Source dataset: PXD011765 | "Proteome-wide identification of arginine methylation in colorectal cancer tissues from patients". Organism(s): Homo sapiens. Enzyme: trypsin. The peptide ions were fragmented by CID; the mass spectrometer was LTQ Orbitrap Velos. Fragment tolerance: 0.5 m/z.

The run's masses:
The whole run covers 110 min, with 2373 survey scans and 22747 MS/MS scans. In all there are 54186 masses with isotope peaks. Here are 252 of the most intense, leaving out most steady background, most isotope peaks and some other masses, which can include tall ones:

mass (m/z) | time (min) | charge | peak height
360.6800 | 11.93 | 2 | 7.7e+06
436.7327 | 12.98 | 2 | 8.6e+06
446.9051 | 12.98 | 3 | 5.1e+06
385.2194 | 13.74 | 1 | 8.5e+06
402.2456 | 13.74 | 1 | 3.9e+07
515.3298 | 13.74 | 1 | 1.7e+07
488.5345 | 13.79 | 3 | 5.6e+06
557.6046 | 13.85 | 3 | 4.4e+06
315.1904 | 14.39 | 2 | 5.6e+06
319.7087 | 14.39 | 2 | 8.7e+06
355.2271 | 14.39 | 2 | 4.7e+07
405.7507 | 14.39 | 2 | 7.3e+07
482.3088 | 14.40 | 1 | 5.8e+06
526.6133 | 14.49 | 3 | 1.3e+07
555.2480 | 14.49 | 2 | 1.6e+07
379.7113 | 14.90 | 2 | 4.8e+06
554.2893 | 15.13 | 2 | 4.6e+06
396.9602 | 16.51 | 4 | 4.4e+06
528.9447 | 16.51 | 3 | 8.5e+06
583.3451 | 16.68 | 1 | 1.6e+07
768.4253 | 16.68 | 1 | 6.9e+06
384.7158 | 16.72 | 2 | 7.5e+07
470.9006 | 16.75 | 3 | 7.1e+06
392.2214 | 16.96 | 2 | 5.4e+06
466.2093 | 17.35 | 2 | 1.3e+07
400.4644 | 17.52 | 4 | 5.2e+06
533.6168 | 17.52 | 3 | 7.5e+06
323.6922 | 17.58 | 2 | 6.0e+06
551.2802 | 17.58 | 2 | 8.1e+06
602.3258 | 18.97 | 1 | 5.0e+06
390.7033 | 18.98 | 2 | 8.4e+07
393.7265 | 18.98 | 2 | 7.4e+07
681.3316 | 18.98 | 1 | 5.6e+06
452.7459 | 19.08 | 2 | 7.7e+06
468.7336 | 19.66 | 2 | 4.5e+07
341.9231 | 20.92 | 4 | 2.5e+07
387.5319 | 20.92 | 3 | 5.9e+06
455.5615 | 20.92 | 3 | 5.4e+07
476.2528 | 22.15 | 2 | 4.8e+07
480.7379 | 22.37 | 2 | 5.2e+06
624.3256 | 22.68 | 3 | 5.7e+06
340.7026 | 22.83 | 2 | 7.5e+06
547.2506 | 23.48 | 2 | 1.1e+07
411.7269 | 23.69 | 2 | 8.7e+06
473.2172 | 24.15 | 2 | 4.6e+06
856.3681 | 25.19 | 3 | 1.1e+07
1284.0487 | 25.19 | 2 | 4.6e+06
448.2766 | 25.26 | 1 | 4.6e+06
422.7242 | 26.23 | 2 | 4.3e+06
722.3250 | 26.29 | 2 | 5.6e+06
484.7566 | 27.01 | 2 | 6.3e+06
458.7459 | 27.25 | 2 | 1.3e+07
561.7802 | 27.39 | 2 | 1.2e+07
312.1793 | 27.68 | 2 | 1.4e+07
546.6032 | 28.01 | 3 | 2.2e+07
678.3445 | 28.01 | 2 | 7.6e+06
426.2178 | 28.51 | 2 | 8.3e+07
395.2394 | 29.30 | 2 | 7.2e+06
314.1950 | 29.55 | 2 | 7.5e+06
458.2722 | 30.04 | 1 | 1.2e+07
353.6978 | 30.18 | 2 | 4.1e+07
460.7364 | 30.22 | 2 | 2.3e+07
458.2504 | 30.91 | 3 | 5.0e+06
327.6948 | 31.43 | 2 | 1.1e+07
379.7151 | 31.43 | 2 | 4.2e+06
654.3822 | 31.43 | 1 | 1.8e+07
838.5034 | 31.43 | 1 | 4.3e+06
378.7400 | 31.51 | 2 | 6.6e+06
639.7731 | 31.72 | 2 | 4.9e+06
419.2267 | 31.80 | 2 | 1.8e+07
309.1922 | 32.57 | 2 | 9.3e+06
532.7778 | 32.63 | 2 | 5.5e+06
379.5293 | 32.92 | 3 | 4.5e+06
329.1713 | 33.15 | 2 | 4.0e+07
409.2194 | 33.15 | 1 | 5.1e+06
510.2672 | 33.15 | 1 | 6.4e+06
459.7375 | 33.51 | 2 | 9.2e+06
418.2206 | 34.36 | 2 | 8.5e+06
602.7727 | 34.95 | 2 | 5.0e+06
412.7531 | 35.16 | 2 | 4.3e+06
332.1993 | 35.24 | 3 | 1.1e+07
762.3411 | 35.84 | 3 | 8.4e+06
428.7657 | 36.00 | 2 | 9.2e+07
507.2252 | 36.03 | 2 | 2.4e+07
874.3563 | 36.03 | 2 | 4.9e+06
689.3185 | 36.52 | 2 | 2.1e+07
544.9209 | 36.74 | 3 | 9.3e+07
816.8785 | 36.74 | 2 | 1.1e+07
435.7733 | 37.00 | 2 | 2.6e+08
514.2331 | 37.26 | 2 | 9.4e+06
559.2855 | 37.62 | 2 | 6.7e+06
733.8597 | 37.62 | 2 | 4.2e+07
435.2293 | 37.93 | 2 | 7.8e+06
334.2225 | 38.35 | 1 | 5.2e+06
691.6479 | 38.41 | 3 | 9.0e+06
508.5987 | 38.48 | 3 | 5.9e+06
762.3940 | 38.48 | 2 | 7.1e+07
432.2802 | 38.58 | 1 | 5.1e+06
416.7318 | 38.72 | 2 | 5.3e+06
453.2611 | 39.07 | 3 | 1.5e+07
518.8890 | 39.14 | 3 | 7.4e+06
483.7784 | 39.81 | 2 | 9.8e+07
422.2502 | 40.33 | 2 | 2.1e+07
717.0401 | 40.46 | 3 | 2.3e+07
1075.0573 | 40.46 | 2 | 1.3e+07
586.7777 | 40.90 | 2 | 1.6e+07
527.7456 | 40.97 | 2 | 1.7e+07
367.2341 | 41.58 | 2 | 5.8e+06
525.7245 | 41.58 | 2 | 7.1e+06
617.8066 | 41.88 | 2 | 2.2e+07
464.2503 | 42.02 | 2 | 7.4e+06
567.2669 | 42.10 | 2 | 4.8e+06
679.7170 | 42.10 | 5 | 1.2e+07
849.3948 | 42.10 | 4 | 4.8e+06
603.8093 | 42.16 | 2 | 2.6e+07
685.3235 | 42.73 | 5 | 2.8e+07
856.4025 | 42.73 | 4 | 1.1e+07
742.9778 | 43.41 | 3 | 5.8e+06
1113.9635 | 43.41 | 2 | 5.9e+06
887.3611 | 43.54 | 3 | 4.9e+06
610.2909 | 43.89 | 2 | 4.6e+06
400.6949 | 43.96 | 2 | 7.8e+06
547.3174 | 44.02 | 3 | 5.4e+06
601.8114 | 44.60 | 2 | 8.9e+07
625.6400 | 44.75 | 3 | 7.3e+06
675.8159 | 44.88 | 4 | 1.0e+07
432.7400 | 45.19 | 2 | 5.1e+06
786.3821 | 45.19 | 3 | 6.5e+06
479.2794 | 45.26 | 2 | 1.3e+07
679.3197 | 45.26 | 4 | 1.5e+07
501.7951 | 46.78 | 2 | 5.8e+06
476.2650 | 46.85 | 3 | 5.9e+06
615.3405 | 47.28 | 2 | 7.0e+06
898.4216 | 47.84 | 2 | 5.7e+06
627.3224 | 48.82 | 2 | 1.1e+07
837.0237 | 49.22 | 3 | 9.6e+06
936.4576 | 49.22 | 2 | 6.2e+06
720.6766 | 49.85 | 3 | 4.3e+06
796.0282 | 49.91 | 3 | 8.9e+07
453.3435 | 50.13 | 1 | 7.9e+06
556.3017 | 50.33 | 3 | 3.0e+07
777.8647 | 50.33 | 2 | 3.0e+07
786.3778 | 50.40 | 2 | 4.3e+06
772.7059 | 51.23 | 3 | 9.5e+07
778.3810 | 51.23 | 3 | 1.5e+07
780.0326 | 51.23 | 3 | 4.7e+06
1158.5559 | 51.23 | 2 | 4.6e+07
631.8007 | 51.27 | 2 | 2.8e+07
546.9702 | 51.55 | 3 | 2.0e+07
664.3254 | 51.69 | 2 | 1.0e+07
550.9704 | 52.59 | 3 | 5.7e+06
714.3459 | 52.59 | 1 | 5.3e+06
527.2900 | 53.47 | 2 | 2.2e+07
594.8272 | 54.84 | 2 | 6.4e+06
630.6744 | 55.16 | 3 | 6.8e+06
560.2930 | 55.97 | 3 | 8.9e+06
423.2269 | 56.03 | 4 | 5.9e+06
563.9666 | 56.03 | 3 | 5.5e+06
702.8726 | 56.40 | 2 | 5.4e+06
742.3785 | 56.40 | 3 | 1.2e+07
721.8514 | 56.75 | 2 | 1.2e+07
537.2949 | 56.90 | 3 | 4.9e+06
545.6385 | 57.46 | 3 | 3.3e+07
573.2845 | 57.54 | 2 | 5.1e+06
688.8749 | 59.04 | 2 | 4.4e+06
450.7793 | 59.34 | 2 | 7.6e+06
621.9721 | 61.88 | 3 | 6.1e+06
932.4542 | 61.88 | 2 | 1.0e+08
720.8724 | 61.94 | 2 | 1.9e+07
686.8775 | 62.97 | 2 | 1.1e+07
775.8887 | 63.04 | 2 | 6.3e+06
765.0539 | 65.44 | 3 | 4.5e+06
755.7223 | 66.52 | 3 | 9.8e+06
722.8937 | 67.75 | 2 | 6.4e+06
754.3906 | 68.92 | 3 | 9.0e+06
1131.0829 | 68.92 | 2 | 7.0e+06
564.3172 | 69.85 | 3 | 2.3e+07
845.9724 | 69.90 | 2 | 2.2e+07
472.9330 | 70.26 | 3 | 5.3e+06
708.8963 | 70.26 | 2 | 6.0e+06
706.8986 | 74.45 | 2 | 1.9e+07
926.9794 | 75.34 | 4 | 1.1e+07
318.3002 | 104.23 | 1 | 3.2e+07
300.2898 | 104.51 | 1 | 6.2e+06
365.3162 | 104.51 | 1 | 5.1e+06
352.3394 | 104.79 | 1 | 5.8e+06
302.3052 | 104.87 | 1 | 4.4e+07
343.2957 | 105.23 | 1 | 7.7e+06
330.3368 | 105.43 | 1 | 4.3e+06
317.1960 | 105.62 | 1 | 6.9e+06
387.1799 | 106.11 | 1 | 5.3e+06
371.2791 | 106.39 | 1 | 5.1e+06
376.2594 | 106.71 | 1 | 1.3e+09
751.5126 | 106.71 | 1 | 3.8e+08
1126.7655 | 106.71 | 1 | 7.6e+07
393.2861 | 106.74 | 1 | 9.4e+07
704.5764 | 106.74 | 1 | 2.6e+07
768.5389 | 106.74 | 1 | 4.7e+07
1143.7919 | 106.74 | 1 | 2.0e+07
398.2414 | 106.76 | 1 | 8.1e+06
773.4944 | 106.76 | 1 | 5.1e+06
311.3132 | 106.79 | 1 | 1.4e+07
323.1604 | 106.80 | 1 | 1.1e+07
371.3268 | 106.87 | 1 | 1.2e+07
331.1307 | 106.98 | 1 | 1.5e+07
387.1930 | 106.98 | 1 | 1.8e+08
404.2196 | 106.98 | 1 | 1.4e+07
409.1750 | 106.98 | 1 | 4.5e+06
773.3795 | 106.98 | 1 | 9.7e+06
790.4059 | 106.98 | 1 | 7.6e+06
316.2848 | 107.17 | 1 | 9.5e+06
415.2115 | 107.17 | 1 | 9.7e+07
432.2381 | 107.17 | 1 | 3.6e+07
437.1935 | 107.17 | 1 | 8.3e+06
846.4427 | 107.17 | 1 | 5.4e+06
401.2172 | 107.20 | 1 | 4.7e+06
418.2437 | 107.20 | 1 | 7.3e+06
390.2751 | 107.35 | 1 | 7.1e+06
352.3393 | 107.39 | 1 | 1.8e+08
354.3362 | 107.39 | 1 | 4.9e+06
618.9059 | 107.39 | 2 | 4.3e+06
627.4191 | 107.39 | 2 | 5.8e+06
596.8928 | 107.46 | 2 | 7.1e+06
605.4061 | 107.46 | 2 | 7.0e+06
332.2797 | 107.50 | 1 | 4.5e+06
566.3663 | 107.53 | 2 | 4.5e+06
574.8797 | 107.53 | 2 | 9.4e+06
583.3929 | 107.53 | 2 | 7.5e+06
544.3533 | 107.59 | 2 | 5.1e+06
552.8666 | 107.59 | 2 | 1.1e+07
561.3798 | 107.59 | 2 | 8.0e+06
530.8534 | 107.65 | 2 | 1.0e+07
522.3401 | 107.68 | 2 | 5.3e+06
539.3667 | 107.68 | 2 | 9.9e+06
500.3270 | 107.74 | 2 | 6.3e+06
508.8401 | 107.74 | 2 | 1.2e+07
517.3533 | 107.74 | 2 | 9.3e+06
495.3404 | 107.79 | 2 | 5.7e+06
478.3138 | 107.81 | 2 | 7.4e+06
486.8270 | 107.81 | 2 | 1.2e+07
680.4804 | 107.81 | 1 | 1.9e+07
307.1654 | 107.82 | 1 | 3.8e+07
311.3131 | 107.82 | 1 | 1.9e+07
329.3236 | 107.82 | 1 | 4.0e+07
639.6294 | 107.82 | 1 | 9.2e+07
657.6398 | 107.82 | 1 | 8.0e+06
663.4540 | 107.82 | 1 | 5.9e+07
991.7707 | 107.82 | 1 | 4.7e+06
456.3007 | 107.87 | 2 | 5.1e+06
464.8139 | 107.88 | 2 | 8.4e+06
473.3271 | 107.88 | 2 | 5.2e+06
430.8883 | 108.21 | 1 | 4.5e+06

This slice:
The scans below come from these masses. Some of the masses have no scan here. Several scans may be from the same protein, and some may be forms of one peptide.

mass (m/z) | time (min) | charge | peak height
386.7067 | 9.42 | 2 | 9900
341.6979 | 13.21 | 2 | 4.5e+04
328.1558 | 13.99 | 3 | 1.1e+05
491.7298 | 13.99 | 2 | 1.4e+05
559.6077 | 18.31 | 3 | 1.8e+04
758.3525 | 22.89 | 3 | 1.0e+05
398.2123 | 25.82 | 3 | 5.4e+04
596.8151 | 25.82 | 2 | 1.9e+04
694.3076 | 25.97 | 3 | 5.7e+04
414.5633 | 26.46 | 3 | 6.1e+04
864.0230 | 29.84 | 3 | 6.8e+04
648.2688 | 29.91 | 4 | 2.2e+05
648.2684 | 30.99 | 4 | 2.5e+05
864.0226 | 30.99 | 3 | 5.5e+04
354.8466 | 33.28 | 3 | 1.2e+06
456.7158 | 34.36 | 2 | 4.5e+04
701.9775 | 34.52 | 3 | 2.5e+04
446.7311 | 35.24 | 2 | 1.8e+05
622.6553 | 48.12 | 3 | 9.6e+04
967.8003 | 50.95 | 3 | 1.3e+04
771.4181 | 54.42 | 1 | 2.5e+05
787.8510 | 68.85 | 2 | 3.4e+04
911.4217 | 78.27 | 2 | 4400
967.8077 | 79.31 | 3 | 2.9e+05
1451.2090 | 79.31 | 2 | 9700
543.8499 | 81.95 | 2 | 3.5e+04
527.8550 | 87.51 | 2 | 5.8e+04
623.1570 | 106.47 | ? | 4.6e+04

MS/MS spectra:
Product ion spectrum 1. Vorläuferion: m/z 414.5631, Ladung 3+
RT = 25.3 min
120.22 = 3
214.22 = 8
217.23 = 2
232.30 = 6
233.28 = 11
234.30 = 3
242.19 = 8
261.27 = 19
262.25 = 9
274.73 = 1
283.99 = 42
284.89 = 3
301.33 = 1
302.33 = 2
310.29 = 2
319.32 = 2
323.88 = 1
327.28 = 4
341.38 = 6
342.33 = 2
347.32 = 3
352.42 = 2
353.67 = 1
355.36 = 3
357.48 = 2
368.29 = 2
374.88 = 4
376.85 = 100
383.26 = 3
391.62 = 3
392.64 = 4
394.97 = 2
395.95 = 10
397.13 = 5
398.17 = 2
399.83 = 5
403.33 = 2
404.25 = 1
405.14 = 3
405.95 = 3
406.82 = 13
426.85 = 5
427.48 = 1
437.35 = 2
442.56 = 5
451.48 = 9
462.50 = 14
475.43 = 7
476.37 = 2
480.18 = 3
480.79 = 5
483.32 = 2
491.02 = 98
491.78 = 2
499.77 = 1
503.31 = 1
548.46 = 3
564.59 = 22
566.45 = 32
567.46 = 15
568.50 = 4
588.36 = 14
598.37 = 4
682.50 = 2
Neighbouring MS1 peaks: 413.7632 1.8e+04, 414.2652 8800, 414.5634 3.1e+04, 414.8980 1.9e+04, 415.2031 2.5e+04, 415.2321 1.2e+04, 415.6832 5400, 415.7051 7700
Candidate peptides:
1. GGFGAR(me)GGGGLPPK (0.99)
Protein: Probable ATP-dependent RNA helicase DDX17 (DDX17, Q92841)
Ions assigned: 120.22 is imm F; 376.85 is y12^3; 395.95 is y13^3; 426.85 is y9^2; 451.48 is b11^2; 462.50 is y10^2; 491.02 is y11^2; 548.46 is b13^2; 564.59 is y12^2

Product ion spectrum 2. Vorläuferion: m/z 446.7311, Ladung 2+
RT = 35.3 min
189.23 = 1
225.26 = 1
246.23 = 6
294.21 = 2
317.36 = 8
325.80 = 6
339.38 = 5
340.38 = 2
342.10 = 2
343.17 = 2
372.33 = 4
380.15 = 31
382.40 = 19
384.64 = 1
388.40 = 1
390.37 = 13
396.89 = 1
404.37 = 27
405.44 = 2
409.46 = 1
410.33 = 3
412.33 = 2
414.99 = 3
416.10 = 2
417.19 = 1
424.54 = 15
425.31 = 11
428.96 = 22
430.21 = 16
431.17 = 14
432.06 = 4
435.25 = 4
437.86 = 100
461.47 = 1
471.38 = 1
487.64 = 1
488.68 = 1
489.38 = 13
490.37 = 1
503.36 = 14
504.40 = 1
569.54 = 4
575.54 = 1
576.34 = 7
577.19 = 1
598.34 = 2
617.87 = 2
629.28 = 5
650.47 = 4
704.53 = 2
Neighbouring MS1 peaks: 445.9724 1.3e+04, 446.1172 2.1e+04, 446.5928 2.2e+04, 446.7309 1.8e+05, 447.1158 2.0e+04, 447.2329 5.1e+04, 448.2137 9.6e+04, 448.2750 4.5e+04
Candidate peptides:
1. (ac)-SLM(ox)VSAGR(me) (0.99)
Protein: Rab11 family-interacting protein 1 (RAB11FIP1, Q6WKZ4)
Ions assigned: 246.23 is y2; 317.36 is y3; 325.80 is y6^2; 372.33 is b3-H2O; 382.40 is y7^2; 390.37 is b3; 404.37 is y4; 405.44 is y4 M+1; 437.86 is p-H2O^2; 489.38 is b4; 490.37 is b4 M+1; 503.36 is y5; 504.40 is y5 M+1; 576.34 is b5; 577.19 is b5 M+1; 650.47 is y6

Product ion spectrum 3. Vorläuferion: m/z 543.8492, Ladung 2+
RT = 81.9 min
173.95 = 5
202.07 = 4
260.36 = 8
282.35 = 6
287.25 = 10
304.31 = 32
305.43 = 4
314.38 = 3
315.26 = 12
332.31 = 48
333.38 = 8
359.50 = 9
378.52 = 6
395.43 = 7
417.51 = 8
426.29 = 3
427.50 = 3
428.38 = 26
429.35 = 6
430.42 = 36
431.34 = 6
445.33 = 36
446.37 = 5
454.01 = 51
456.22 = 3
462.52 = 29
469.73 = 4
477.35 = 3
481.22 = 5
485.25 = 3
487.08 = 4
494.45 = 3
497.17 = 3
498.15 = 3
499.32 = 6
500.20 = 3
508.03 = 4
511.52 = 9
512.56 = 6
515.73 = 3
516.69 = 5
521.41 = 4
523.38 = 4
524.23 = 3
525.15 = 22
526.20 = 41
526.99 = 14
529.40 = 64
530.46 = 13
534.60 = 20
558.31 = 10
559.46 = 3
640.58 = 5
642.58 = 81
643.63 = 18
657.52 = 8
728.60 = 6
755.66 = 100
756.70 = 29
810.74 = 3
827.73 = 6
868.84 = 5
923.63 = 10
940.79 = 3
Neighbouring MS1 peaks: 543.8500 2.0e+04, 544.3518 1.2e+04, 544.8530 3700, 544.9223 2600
Candidate peptides:
1. W(diox)LLLVAVLK (0.90)
Ions assigned: 260.36 is y2; 304.31 is a2; 314.38 is b2-H2O; 315.26 is b2-NH3; 332.31 is b2; 359.50 is y3; 428.38 is b3-NH3; 429.35 is b3-NH3 M+1; 430.42 is y4; 431.34 is y4 M+1; 445.33 is b3; 446.37 is b3 M+1; 511.52 is y5-H2O; 529.40 is y5; 530.46 is y5 M+1; 558.31 is b4; 559.46 is b4 M+1; 642.58 is y6; 643.63 is y6 M+1; 657.52 is b5; 728.60 is b6; 755.66 is y7; 756.70 is y7 M+1; 827.73 is b7; 868.84 is y8; 940.79 is b8

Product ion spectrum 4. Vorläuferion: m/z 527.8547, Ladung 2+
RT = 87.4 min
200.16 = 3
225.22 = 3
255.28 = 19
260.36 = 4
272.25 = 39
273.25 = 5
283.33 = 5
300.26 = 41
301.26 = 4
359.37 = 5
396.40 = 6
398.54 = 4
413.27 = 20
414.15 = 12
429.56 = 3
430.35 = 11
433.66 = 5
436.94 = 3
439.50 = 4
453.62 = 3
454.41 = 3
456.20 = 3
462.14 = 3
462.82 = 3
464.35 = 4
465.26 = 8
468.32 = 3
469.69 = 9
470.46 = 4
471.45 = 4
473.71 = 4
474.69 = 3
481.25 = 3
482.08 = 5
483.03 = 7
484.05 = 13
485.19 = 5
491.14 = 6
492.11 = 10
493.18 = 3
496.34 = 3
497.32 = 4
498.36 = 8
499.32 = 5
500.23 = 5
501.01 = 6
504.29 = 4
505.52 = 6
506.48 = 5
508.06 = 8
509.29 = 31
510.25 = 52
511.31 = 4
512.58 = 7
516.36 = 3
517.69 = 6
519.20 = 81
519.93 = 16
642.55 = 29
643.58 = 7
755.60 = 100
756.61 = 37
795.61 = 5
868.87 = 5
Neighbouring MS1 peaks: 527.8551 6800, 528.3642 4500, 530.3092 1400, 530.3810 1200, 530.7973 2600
Against scan 3, this peptide measures about 31.99 Da lighter. The peaks in common include that scan's y2, y3, y4, y6 and y7. Shifted by that mass: scan 3's b2 to 300.26, b3 to 413.27, b7 to 795.61.
Candidate peptides:
1. WLLLVAVLK (0.99)
Ions assigned: 260.36 is y2; 272.25 is a2; 300.26 is b2; 359.37 is y3; 413.27 is b3; 430.35 is y4; 498.36 is a4; 519.20 is p-H2O^2; 642.55 is y6; 643.58 is y6 M+1; 755.60 is y7; 756.61 is y7 M+1; 795.61 is b7

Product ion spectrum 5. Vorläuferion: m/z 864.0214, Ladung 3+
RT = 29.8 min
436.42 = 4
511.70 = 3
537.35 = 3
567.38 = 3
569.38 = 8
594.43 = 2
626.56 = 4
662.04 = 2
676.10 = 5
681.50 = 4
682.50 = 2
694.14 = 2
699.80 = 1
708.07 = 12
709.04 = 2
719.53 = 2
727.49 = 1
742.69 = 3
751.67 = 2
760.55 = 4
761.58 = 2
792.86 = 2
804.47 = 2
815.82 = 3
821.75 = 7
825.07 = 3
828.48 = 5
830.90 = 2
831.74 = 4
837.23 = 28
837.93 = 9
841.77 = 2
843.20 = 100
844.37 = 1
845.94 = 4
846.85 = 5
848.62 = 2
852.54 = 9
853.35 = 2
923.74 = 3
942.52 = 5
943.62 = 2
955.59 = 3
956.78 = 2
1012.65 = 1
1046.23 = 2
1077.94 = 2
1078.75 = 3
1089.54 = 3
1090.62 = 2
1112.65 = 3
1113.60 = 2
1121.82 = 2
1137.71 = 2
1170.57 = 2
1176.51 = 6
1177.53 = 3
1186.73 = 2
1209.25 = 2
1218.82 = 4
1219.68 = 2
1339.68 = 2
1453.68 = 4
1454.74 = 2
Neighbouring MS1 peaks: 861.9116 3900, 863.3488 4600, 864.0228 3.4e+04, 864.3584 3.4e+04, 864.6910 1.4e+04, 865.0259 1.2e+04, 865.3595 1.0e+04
Candidate peptides:
1. GPPSR(me)GGHM(ox)DDGGYSM(ox)NFNMSSSR (0.95)
Protein: RNA-binding motif protein, X chromosome (RBMX, P38159) (or a close relative)
Ions assigned: 436.42 is y4; 567.38 is y5; 569.38 is b11^2; 626.56 is b13^2; 681.50 is y6; 682.50 is y6 M+1; 708.07 is b14^2; 760.55 is b8; 761.58 is b8 M+1; 825.07 is b16^2; 828.48 is y7; 942.52 is y8; 943.62 is y8 M+1; 955.59 is b18^2; 1089.54 is y9; 1090.62 is y9 M+1; 1112.65 is b21-H2O^2; 1218.82 is y22^2; 1453.68 is y13; 1454.74 is y13 M+1

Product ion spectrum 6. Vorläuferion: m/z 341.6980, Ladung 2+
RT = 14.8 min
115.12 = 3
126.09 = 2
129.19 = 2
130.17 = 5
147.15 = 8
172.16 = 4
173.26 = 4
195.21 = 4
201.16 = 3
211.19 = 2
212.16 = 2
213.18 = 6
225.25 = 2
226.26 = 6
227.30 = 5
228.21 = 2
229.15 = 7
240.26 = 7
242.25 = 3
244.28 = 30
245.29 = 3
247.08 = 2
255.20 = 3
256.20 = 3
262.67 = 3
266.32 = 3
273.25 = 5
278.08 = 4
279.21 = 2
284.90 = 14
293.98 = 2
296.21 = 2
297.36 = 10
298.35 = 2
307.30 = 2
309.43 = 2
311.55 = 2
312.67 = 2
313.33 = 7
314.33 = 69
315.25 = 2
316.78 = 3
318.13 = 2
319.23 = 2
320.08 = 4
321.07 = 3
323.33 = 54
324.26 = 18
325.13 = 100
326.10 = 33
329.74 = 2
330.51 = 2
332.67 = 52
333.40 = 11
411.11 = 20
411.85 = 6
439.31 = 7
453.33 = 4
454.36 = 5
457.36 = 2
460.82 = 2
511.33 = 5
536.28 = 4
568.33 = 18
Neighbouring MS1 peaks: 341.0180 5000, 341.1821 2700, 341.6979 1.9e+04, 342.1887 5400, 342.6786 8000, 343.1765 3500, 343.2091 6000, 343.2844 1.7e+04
Candidate peptides:
1. GGGGLPPK (0.99)
Protein: Probable ATP-dependent RNA helicase DDX17 (DDX17, Q92841)
Ions assigned: 115.12 is b2; 129.19 is y1-H2O; 130.17 is y1-NH3; 147.15 is y1; 172.16 is b3; 229.15 is b4; 244.28 is y2; 284.90 is y6^2; 323.33 is y3-H2O; 332.67 is p-H2O^2; 439.31 is b6; 454.36 is y4; 511.33 is y5; 536.28 is b7; 568.33 is y6

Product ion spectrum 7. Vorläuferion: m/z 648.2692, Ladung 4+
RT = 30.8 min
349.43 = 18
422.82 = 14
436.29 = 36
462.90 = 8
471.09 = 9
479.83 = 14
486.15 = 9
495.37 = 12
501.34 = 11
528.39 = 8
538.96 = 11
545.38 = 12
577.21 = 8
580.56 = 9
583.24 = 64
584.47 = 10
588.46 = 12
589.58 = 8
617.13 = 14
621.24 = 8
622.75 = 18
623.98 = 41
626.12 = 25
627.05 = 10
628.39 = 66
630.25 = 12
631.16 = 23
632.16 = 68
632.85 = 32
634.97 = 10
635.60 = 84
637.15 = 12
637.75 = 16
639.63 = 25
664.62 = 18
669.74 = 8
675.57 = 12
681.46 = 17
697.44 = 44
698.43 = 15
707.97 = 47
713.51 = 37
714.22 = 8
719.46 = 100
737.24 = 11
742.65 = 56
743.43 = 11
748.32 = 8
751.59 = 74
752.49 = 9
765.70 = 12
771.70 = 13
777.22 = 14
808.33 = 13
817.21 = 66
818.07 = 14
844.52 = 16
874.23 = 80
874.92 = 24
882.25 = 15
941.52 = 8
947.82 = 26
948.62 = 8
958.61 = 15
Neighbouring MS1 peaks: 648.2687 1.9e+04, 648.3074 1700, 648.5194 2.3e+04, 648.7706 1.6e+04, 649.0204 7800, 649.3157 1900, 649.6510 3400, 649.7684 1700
Candidate peptides:
1. GPPSR(me)GGHM(ox)DDGGYSMNFNM(ox)SSSR (0.95)
Protein: RNA-binding motif protein, X chromosome (RBMX, P38159) (or a close relative)
Ions assigned: 349.43 is y3 or y6^2; 436.29 is y4; 583.24 is y5 or b17^3; 632.16 is b18^3; 697.44 is y6; 698.43 is y6 M+1; 707.97 is b14^2; 751.59 is b15^2; 817.21 is b16^2; 844.52 is y7; 874.23 is b17^2; 941.52 is y8-NH3; 958.61 is y8

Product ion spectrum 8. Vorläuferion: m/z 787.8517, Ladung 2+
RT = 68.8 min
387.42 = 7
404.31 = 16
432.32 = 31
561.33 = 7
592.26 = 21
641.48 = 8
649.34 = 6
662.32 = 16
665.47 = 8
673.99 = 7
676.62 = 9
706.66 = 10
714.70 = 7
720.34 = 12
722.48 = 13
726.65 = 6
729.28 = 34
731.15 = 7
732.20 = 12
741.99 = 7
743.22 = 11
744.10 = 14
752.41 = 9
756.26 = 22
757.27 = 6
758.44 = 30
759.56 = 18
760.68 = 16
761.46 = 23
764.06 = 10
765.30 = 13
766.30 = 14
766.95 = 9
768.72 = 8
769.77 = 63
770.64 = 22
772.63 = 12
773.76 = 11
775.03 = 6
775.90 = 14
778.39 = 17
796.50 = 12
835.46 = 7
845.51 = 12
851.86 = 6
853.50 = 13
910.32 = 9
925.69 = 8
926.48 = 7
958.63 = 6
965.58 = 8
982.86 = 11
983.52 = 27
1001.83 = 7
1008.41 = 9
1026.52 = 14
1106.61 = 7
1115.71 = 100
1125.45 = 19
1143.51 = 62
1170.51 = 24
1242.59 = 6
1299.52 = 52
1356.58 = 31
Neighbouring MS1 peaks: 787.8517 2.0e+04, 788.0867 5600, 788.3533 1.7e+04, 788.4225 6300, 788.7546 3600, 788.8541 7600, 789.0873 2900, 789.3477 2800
Candidate peptides:
1. GFAGVC(cam)GFGGPYGETV (0.99)
Protein: Constitutive coactivator of PPAR-gamma-like protein 1 (FAM120A, Q9NZB2)
Ions assigned: 404.31 is a5; 432.32 is b5; 592.26 is b6; 649.34 is b7; 665.47 is y6; 722.48 is y7; 778.39 is b8-H2O; 796.50 is b8; 835.46 is b9-H2O; 853.50 is b9; 910.32 is b10; 965.58 is y10-H2O; 983.52 is y10; 1125.45 is y11-H2O; 1143.51 is y11; 1170.51 is b12; 1242.59 is y12; 1299.52 is y13; 1356.58 is b14

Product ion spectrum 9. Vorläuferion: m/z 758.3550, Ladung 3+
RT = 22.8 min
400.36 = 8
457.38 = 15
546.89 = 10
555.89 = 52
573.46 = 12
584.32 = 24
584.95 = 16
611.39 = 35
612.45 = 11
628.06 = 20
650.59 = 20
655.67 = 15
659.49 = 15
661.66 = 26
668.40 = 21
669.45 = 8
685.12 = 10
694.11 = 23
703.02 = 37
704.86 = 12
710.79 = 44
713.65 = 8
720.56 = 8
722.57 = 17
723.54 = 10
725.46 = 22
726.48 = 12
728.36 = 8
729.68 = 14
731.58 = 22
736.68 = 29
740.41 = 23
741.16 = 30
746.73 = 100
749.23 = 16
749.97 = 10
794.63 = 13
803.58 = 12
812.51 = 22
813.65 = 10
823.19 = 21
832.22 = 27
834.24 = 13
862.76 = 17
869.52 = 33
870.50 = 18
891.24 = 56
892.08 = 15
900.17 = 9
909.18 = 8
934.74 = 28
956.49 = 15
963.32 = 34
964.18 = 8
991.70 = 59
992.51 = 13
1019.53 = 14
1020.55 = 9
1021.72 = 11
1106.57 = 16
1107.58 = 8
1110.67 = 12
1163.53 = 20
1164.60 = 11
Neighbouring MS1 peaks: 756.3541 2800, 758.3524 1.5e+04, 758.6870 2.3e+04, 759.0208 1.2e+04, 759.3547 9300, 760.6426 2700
Candidate peptides:
1. SGFGGSGGGR(me)GGASGPGSGSGGPGGPAGR (0.99)
Protein: CCR4-NOT transcription complex subunit 11 (CNOT11, Q9UKZ1)
Ions assigned: 400.36 is y4; 457.38 is y5; 555.89 is y14^2; 573.46 is b15-H2O^2; 584.32 is y15^2; 611.39 is y7; 612.45 is y7 M+1; 628.06 is y16^2; 659.49 is b17^2; 668.40 is y8; 669.45 is y8 M+1; 703.02 is b18^2; 710.79 is y27^3; 720.56 is y19^2; 722.57 is b19-H2O^2; 725.46 is y9; 726.48 is y9 M+1; 731.58 is b19^2; 803.58 is b21^2; 812.51 is y10; 813.65 is y10 M+1; 832.22 is b22^2; 862.76 is y22^2; 869.52 is y11; 870.50 is y11 M+1; 891.24 is y23^2; 909.18 is b24^2; 934.74 is y24^2; 956.49 is y12; 963.32 is y25^2; 991.70 is y26^2; 1019.53 is b13; 1020.55 is b13 M+1; 1021.72 is b27^2; 1106.57 is b14; 1107.58 is b14 M+1; 1110.67 is y14; 1163.53 is b15; 1164.60 is b15 M+1

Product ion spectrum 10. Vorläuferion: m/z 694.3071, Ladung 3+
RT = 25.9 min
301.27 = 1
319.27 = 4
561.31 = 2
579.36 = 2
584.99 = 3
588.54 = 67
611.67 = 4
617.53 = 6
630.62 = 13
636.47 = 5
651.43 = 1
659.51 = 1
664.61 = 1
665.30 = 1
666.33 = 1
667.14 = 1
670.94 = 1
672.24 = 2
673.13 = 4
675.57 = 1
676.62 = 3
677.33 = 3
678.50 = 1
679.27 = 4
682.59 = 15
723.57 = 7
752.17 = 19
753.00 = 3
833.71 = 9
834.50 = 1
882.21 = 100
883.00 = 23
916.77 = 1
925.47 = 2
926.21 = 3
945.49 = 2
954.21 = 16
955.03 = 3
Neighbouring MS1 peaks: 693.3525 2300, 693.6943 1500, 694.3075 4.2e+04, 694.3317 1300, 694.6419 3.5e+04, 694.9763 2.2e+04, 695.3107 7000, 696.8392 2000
Candidate peptides:
1. SSGSPYGGGYGSGGGSGGYGSR(me)R (0.80)
2. SSGSPYGGGYGSGGGSGGYGSRR(me) (0.10)
The site of the modification is ambiguous.
Protein: Heterogeneous nuclear ribonucleoprotein A3 (HNRNPA3, P51991)
Ions assigned (top candidate): 319.27 is b4; 584.99 is y13^2; 588.54 is y19^3; 617.53 is y20^3; 630.62 is y21-H2O^3 or y21-NH3^3; 723.57 is y16^2; 752.17 is y17^2; 833.71 is y18^2; 882.21 is y19^2; 954.21 is y21^2 or b22^2

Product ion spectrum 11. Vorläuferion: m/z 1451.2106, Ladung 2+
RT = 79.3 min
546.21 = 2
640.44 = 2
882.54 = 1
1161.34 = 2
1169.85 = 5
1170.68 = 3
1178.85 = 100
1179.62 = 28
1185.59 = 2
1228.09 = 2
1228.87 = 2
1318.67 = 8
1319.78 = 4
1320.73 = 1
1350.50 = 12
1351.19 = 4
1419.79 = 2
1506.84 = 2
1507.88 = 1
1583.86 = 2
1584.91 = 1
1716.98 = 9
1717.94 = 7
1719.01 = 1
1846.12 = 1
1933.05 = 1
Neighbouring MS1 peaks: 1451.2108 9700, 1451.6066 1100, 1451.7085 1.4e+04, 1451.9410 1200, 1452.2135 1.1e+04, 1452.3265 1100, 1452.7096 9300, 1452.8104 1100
Candidate peptides:
1. SDPFVPPAASSEPLSTPWNELNYVGGR(me) (0.85)
Protein: A-kinase anchor protein 8 (AKAP8, O43823)
Ions assigned: 882.54 is b9; 1169.85 is y22-H2O^2; 1178.85 is y22^2; 1185.59 is b12; 1228.09 is y23^2; 1318.67 is y11; 1319.78 is y11 M+1; 1350.50 is y25^2; 1419.79 is y12; 1506.84 is y13; 1507.88 is y13 M+1; 1583.86 is b16; 1584.91 is b16 M+1; 1716.98 is y15; 1717.94 is y15 M+1; 1933.05 is y17

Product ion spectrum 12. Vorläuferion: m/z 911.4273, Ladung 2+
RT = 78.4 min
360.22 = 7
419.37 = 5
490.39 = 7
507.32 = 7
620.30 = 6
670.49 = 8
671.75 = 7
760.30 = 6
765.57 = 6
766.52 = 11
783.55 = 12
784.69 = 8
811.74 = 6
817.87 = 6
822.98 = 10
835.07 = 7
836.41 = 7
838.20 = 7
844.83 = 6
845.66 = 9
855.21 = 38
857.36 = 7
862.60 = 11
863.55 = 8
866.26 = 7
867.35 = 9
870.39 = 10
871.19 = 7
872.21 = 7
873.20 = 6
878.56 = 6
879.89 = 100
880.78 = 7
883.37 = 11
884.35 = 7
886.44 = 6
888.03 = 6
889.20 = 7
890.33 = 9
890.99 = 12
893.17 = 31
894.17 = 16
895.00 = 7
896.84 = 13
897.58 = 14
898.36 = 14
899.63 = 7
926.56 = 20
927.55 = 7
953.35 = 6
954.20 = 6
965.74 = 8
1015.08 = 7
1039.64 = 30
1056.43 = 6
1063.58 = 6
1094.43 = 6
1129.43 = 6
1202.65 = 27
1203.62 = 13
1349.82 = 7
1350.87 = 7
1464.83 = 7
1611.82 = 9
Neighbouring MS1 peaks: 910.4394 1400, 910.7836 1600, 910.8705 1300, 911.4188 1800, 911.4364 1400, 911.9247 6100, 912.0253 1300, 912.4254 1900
Candidate peptides:
1. IPFDFYLC(cam)EM(ox)AFPR (0.90)
Protein: Interleukin enhancer-binding factor 2 (ILF2, Q12905)
Ions assigned: 419.37 is y3; 490.39 is y4; 765.57 is b6-H2O; 766.52 is y6; 783.55 is b6; 784.69 is b6 M+1; 855.21 is y13^2; 878.56 is b7-H2O; 926.56 is y7; 927.55 is y7 M+1; 1039.64 is y8; 1202.65 is y9; 1203.62 is y9 M+1; 1349.82 is y10; 1464.83 is y11; 1611.82 is y12

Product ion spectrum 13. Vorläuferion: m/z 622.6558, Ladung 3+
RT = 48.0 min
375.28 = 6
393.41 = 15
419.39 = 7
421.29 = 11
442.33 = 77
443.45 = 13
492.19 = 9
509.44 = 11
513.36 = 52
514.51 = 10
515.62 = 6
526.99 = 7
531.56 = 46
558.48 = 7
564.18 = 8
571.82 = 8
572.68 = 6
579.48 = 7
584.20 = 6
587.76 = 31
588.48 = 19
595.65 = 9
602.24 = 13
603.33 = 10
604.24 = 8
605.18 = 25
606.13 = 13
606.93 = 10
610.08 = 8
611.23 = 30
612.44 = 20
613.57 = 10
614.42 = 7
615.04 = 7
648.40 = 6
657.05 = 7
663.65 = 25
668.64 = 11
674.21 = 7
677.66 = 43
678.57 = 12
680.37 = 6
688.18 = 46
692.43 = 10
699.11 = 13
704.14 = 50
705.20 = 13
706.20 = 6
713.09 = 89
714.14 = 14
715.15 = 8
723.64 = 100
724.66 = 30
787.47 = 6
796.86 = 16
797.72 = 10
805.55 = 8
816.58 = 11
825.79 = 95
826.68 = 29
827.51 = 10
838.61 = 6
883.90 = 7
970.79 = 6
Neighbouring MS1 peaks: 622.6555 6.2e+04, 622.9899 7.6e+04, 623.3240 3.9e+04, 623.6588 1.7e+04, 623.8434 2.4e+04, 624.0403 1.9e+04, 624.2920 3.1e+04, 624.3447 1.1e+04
Candidate peptides:
1. TDGFAEAIHSPQVAGVPR(me) (0.99)
Protein: Nucleoprotein TPR (TPR, P12270)
Ions assigned: 419.39 is y8^2; 421.29 is b4; 442.33 is y4; 443.45 is y4 M+1; 492.19 is b5; 513.36 is y5; 514.51 is y5 M+1; 531.56 is y10^2; 587.76 is y11^2; 677.66 is b13^2; 688.18 is y13^2; 692.43 is b7; 704.14 is b14-H2O^2; 713.09 is b14^2; 723.64 is y14^2; 787.47 is b8-H2O; 796.86 is y15^2; 805.55 is b8; 825.79 is y16^2

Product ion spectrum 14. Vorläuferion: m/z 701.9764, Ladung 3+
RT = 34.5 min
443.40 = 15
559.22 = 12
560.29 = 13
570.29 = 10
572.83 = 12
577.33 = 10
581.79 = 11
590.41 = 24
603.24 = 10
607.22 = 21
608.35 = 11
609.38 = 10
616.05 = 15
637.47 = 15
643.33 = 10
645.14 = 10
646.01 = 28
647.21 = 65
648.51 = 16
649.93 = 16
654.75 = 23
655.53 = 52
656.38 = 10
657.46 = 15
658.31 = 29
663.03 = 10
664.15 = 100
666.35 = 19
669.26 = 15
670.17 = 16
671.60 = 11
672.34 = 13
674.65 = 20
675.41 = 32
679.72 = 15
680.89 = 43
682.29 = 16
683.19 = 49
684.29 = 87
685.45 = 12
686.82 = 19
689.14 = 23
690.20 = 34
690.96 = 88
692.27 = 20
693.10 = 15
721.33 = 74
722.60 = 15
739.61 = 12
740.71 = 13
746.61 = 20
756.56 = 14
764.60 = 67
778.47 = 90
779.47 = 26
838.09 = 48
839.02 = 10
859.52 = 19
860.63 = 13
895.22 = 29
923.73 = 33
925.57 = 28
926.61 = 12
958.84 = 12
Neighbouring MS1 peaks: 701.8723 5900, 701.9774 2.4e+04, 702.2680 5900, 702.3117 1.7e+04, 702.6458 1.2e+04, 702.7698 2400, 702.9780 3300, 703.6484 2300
Candidate peptides:
1. GGGSGNFM(ox)GR(me)GGNFGGGGGNFGR (0.90)
Protein: Heterogeneous nuclear ribonucleoprotein A3 (HNRNPA3, P51991)
Ions assigned: 559.22 is b7-H2O or y17^3; 577.33 is y13^2 or b7; 590.41 is b13^2; 607.22 is y6; 608.35 is y6 M+1; 683.19 is y22^3 or b15-H2O^2; 690.96 is y15^2; 692.27 is b15^2; 721.33 is y8; 764.60 is y16^2; 778.47 is y9; 779.47 is y9 M+1; 838.09 is y17^2; 895.22 is y18^2; 923.73 is y19^2; 925.57 is y10; 926.61 is y10 M+1

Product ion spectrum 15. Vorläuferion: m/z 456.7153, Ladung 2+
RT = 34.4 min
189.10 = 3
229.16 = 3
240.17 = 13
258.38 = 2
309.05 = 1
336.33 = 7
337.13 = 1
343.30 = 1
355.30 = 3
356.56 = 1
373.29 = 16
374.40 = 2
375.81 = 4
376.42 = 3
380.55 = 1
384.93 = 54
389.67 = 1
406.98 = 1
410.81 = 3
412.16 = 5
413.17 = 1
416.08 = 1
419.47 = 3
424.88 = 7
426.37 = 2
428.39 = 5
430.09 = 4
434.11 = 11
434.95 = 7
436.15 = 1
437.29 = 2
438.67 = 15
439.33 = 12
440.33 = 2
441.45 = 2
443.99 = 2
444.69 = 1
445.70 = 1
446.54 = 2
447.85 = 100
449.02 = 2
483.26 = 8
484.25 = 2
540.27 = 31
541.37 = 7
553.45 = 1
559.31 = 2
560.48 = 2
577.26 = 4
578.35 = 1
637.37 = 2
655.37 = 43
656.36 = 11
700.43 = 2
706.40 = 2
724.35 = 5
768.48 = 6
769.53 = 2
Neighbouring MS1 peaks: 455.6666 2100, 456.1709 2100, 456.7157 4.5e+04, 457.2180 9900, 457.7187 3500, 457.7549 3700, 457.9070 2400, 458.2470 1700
Candidate peptides:
1. GSLDGFM(ox)R(me) (0.99)
Protein: A-kinase anchor protein 8 (AKAP8, O43823)
Ions assigned: 189.10 is y1; 240.17 is b3-H2O; 336.33 is y2; 355.30 is b4-H2O; 373.29 is b4; 374.40 is b4 M+1; 384.93 is y6^2; 412.16 is b5-H2O; 413.17 is b5-H2O M+1; 428.39 is y7^2; 430.09 is b5; 447.85 is p-H2O^2; 483.26 is y3; 484.25 is y3 M+1; 540.27 is y4; 541.37 is y4 M+1; 559.31 is b6-H2O; 577.26 is b6; 578.35 is b6 M+1; 655.37 is y5; 656.36 is y5 M+1; 724.35 is b7; 768.48 is y6; 769.53 is y6 M+1

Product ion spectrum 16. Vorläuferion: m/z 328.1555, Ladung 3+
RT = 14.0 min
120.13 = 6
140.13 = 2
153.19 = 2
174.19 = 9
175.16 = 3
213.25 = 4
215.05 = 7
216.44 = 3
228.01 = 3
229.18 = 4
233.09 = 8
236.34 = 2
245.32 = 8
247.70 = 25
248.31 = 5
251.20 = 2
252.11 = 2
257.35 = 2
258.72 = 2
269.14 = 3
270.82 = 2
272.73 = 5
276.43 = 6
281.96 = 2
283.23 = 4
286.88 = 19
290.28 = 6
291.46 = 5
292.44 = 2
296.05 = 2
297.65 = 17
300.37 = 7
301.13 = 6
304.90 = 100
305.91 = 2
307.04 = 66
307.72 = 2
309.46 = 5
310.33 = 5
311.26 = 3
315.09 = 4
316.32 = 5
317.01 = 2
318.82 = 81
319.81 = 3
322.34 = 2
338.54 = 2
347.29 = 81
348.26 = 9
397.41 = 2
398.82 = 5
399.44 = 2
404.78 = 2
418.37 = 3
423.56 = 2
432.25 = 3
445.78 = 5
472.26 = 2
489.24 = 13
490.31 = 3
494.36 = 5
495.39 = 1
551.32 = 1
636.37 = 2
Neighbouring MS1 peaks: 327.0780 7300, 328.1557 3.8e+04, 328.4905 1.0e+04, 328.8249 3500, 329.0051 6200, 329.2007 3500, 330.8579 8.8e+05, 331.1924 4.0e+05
Candidate peptides:
1. M(ox)R(me)GGGFGDR (0.99)
Protein: Probable ATP-dependent RNA helicase DDX17 (DDX17, Q92841)
Ions assigned: 174.19 is y3^2; 247.70 is y4^2; 304.90 is y6^2; 318.82 is b6^2; 347.29 is y3 or a3; 432.25 is b4; 489.24 is b5; 490.31 is b5 M+1; 494.36 is y4; 495.39 is y4 M+1; 636.37 is b6

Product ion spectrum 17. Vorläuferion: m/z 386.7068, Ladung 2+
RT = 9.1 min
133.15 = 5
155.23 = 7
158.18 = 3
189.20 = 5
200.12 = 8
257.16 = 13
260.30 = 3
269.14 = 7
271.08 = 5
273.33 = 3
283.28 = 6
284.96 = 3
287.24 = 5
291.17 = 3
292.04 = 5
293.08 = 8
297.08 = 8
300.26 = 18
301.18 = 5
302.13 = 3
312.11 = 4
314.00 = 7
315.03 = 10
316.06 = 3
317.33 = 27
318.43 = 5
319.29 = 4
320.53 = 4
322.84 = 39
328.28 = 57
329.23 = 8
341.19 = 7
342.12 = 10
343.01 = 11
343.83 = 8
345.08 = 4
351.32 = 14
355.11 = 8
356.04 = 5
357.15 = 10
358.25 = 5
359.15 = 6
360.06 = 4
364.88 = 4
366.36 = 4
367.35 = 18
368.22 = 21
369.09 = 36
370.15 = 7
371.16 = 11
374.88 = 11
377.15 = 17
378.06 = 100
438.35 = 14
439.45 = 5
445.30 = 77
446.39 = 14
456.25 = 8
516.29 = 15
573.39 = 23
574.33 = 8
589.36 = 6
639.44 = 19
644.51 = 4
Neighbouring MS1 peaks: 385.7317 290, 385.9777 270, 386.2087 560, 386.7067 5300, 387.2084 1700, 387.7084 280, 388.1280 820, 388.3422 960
Candidate peptides:
1. AGAGAGAGAR(me) (0.99)
Protein: Mitochondrial carrier homolog 1 (MTCH1, Q9NZJ7) (or a close relative)
Ions assigned: 189.20 is y1; 200.12 is b3; 257.16 is b4; 260.30 is y2; 300.26 is y3-NH3 or a5; 317.33 is y3; 322.84 is y8^2; 328.28 is b5; 351.32 is y9^2; 378.06 is p-H2O^2; 438.35 is b7-H2O; 439.45 is b7-H2O M+1; 445.30 is y5; 446.39 is y5 M+1; 456.25 is b7; 516.29 is y6; 573.39 is y7; 574.33 is y7 M+1

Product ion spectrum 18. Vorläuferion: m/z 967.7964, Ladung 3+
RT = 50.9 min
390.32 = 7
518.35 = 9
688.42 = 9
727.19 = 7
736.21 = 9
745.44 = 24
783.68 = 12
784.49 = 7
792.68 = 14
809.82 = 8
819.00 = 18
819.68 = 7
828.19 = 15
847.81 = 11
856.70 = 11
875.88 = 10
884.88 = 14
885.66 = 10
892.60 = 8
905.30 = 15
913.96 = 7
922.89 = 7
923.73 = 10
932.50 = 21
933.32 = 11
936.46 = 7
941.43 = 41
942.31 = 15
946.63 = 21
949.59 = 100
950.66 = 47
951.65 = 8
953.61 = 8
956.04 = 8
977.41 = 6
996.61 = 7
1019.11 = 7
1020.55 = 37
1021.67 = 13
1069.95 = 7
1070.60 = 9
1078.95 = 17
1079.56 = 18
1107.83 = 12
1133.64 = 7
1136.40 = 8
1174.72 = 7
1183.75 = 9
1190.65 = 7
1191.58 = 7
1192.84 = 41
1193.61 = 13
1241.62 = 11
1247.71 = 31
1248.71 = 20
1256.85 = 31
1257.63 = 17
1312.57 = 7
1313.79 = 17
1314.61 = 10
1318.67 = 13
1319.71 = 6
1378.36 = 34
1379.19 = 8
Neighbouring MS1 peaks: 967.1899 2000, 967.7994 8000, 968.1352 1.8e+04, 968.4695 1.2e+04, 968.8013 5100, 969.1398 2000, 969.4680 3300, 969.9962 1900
Candidate peptides: none found

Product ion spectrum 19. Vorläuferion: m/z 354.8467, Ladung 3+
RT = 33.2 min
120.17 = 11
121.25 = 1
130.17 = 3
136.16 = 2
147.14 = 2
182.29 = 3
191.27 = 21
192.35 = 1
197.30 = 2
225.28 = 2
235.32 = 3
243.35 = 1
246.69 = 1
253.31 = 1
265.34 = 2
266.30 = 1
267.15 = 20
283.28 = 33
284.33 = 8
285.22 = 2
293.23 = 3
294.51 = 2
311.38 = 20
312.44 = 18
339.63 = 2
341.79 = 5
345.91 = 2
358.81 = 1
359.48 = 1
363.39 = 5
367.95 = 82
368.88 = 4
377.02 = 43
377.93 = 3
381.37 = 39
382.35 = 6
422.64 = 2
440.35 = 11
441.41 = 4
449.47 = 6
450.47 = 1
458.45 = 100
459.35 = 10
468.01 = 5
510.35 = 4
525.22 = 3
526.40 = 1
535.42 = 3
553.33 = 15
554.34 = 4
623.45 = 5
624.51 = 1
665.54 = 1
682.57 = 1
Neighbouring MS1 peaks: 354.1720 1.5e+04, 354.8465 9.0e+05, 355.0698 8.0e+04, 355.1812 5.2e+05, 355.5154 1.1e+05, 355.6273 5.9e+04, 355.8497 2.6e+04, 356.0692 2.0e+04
Candidate peptides:
1. KDHSVDSFK (0.80)
Protein: WASH complex subunit 2A (WASHC2A, Q641Q2), if the peptide is right
Ions assigned: 120.17 is imm F; 130.17 is y1-NH3; 191.27 is b3^2 or y3^2; 381.37 is y3; 382.35 is y3 M+1; 468.01 is y8^2

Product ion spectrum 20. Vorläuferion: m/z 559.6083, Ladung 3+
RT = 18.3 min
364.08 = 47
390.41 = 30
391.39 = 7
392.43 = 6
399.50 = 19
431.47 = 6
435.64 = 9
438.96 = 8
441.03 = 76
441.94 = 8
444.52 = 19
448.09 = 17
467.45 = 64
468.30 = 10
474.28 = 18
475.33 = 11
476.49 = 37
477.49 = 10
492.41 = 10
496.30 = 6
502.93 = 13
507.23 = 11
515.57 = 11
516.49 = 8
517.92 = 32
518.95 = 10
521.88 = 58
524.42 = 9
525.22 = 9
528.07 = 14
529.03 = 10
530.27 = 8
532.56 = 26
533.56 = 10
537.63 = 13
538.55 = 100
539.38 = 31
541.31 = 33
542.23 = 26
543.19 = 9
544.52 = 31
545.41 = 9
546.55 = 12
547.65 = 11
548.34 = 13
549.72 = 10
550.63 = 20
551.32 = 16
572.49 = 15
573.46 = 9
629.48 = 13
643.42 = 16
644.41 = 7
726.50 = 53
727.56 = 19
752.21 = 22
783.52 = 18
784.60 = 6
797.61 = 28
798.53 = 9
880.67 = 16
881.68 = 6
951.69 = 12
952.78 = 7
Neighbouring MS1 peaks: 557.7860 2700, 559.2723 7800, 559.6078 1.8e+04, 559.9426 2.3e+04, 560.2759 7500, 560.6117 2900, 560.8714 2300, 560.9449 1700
Candidate peptides:
1. GGPM(ox)R(me)GGPGPGPGPYHR (0.99)
Protein: Serine/threonine-protein phosphatase 1 regulatory subunit 10 (PPP1R10, Q96QC0)
Ions assigned: 364.08 is y6^2; 399.50 is b9^2; 441.03 is y8^2; 448.09 is b10^2; 467.45 is b11-H2O^2; 476.49 is b11^2; 517.92 is y10^2; 521.88 is y15^3; 525.22 is b12^2; 544.52 is b13-H2O^2; 546.55 is y11^2; 572.49 is y4; 629.48 is y5; 643.42 is b7; 644.41 is b7 M+1; 726.50 is y6; 727.56 is y6 M+1; 752.21 is b16^2; 783.52 is y7; 784.60 is y7 M+1; 797.61 is b9; 798.53 is b9 M+1; 880.67 is y8; 881.68 is y8 M+1; 951.69 is b11; 952.78 is b11 M+1

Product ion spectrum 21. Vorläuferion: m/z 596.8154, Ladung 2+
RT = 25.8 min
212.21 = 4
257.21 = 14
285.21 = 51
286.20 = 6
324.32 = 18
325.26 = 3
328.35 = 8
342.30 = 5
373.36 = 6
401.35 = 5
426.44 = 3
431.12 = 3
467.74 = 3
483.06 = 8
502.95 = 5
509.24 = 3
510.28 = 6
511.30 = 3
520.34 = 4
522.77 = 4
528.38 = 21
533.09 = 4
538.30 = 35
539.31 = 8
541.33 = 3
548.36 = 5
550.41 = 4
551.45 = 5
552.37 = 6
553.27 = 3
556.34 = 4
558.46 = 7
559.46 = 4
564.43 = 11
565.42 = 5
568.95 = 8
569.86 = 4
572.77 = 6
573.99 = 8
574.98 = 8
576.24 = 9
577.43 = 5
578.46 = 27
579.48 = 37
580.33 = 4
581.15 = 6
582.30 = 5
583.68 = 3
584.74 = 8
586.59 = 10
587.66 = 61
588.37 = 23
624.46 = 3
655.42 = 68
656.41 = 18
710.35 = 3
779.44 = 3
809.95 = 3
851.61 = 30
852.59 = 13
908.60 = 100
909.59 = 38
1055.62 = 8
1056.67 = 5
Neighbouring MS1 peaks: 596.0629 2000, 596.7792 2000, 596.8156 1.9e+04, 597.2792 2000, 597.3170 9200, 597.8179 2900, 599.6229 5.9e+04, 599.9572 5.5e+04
Candidate peptides:
1. HFGPVPPSQGR(me) (0.99)
Protein: Constitutive coactivator of PPAR-gamma-like protein 1 (FAM120A, Q9NZB2)
Ions assigned: 257.21 is a2; 285.21 is b2; 324.32 is b3-H2O; 328.35 is y6^2; 342.30 is b3; 426.44 is y8^2; 520.34 is b5-H2O; 528.38 is y10^2; 538.30 is b5; 539.31 is b5 M+1; 541.33 is y5-NH3; 558.46 is y5; 587.66 is p-H2O^2; 655.42 is y6; 656.41 is y6 M+1; 851.61 is y8; 852.59 is y8 M+1; 908.60 is y9; 909.59 is y9 M+1; 1055.62 is y10; 1056.67 is y10 M+1

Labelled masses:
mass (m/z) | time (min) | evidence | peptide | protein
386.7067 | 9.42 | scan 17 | AGAGAGAGAR(me) | MTCH1 (or a close relative)
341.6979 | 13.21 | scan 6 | GGGGLPPK | DDX17
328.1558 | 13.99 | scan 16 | M(ox)R(me)GGGFGDR | DDX17
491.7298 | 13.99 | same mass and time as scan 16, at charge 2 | M(ox)R(me)GGGFGDR | DDX17
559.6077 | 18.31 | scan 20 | GGPM(ox)R(me)GGPGPGPGPYHR | PPP1R10
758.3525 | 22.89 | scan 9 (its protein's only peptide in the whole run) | SGFGGSGGGR(me)GGASGPGSGSGGPGGPAGR | CNOT11 (rests on one peptide)
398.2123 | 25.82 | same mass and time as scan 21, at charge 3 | HFGPVPPSQGR(me) | FAM120A
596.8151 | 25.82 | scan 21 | HFGPVPPSQGR(me) | FAM120A
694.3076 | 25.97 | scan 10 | SSGSPYGGGYGSGGGSGGYGSR(me)R (site uncertain) | HNRNPA3
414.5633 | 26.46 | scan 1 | GGFGAR(me)GGGGLPPK | DDX17
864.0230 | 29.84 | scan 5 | GPPSR(me)GGHM(ox)DDGGYSM(ox)NFNMSSSR | RBMX (or a close relative)
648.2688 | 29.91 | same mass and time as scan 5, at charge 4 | GPPSR(me)GGHM(ox)DDGGYSM(ox)NFNMSSSR | RBMX (or a close relative)
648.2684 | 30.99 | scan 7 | GPPSR(me)GGHM(ox)DDGGYSMNFNM(ox)SSSR | RBMX (or a close relative)
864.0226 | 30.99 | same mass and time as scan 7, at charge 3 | GPPSR(me)GGHM(ox)DDGGYSMNFNM(ox)SSSR | RBMX (or a close relative)
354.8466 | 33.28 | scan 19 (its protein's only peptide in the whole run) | KDHSVDSFK (uncertain) | WASHC2A, if the peptide is right (rests on one peptide)
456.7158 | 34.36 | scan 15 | GSLDGFM(ox)R(me) | AKAP8
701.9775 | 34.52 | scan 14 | GGGSGNFM(ox)GR(me)GGNFGGGGGNFGR | HNRNPA3
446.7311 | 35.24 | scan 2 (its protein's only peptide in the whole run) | (ac)-SLM(ox)VSAGR(me) | RAB11FIP1 (rests on one peptide)
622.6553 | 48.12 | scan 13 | TDGFAEAIHSPQVAGVPR(me) | TPR
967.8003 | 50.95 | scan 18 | not assigned | -
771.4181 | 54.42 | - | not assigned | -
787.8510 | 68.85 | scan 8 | GFAGVC(cam)GFGGPYGETV | FAM120A
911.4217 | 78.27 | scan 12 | IPFDFYLC(cam)EM(ox)AFPR | ILF2
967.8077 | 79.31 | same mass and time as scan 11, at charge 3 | SDPFVPPAASSEPLSTPWNELNYVGGR(me) | AKAP8
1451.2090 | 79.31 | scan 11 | SDPFVPPAASSEPLSTPWNELNYVGGR(me) | AKAP8
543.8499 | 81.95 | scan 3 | W(diox)LLLVAVLK | -
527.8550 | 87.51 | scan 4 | WLLLVAVLK | -
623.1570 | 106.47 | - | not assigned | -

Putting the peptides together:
- Scans 1, 6 and 16: 3 peptides of Probable ATP-dependent RNA helicase DDX17 (DDX17, Q92841). These scans cover residues 80-88 and 95-108 of its 729 residues.
- Scans 8 and 21: 2 peptides of Constitutive coactivator of PPAR-gamma-like protein 1 (FAM120A, Q9NZB2). These scans cover residues 874-884 and 887-902 of its 1118 residues.
- Scans 10 and 14: 2 peptides of Heterogeneous nuclear ribonucleoprotein A3 (HNRNPA3, P51991). These scans cover residues 217-239 and 355-377 of its 378 residues.
- Scans 11 and 15: 2 peptides of A-kinase anchor protein 8 (AKAP8, O43823). These scans cover residues 181-188 and 207-233 of its 692 residues.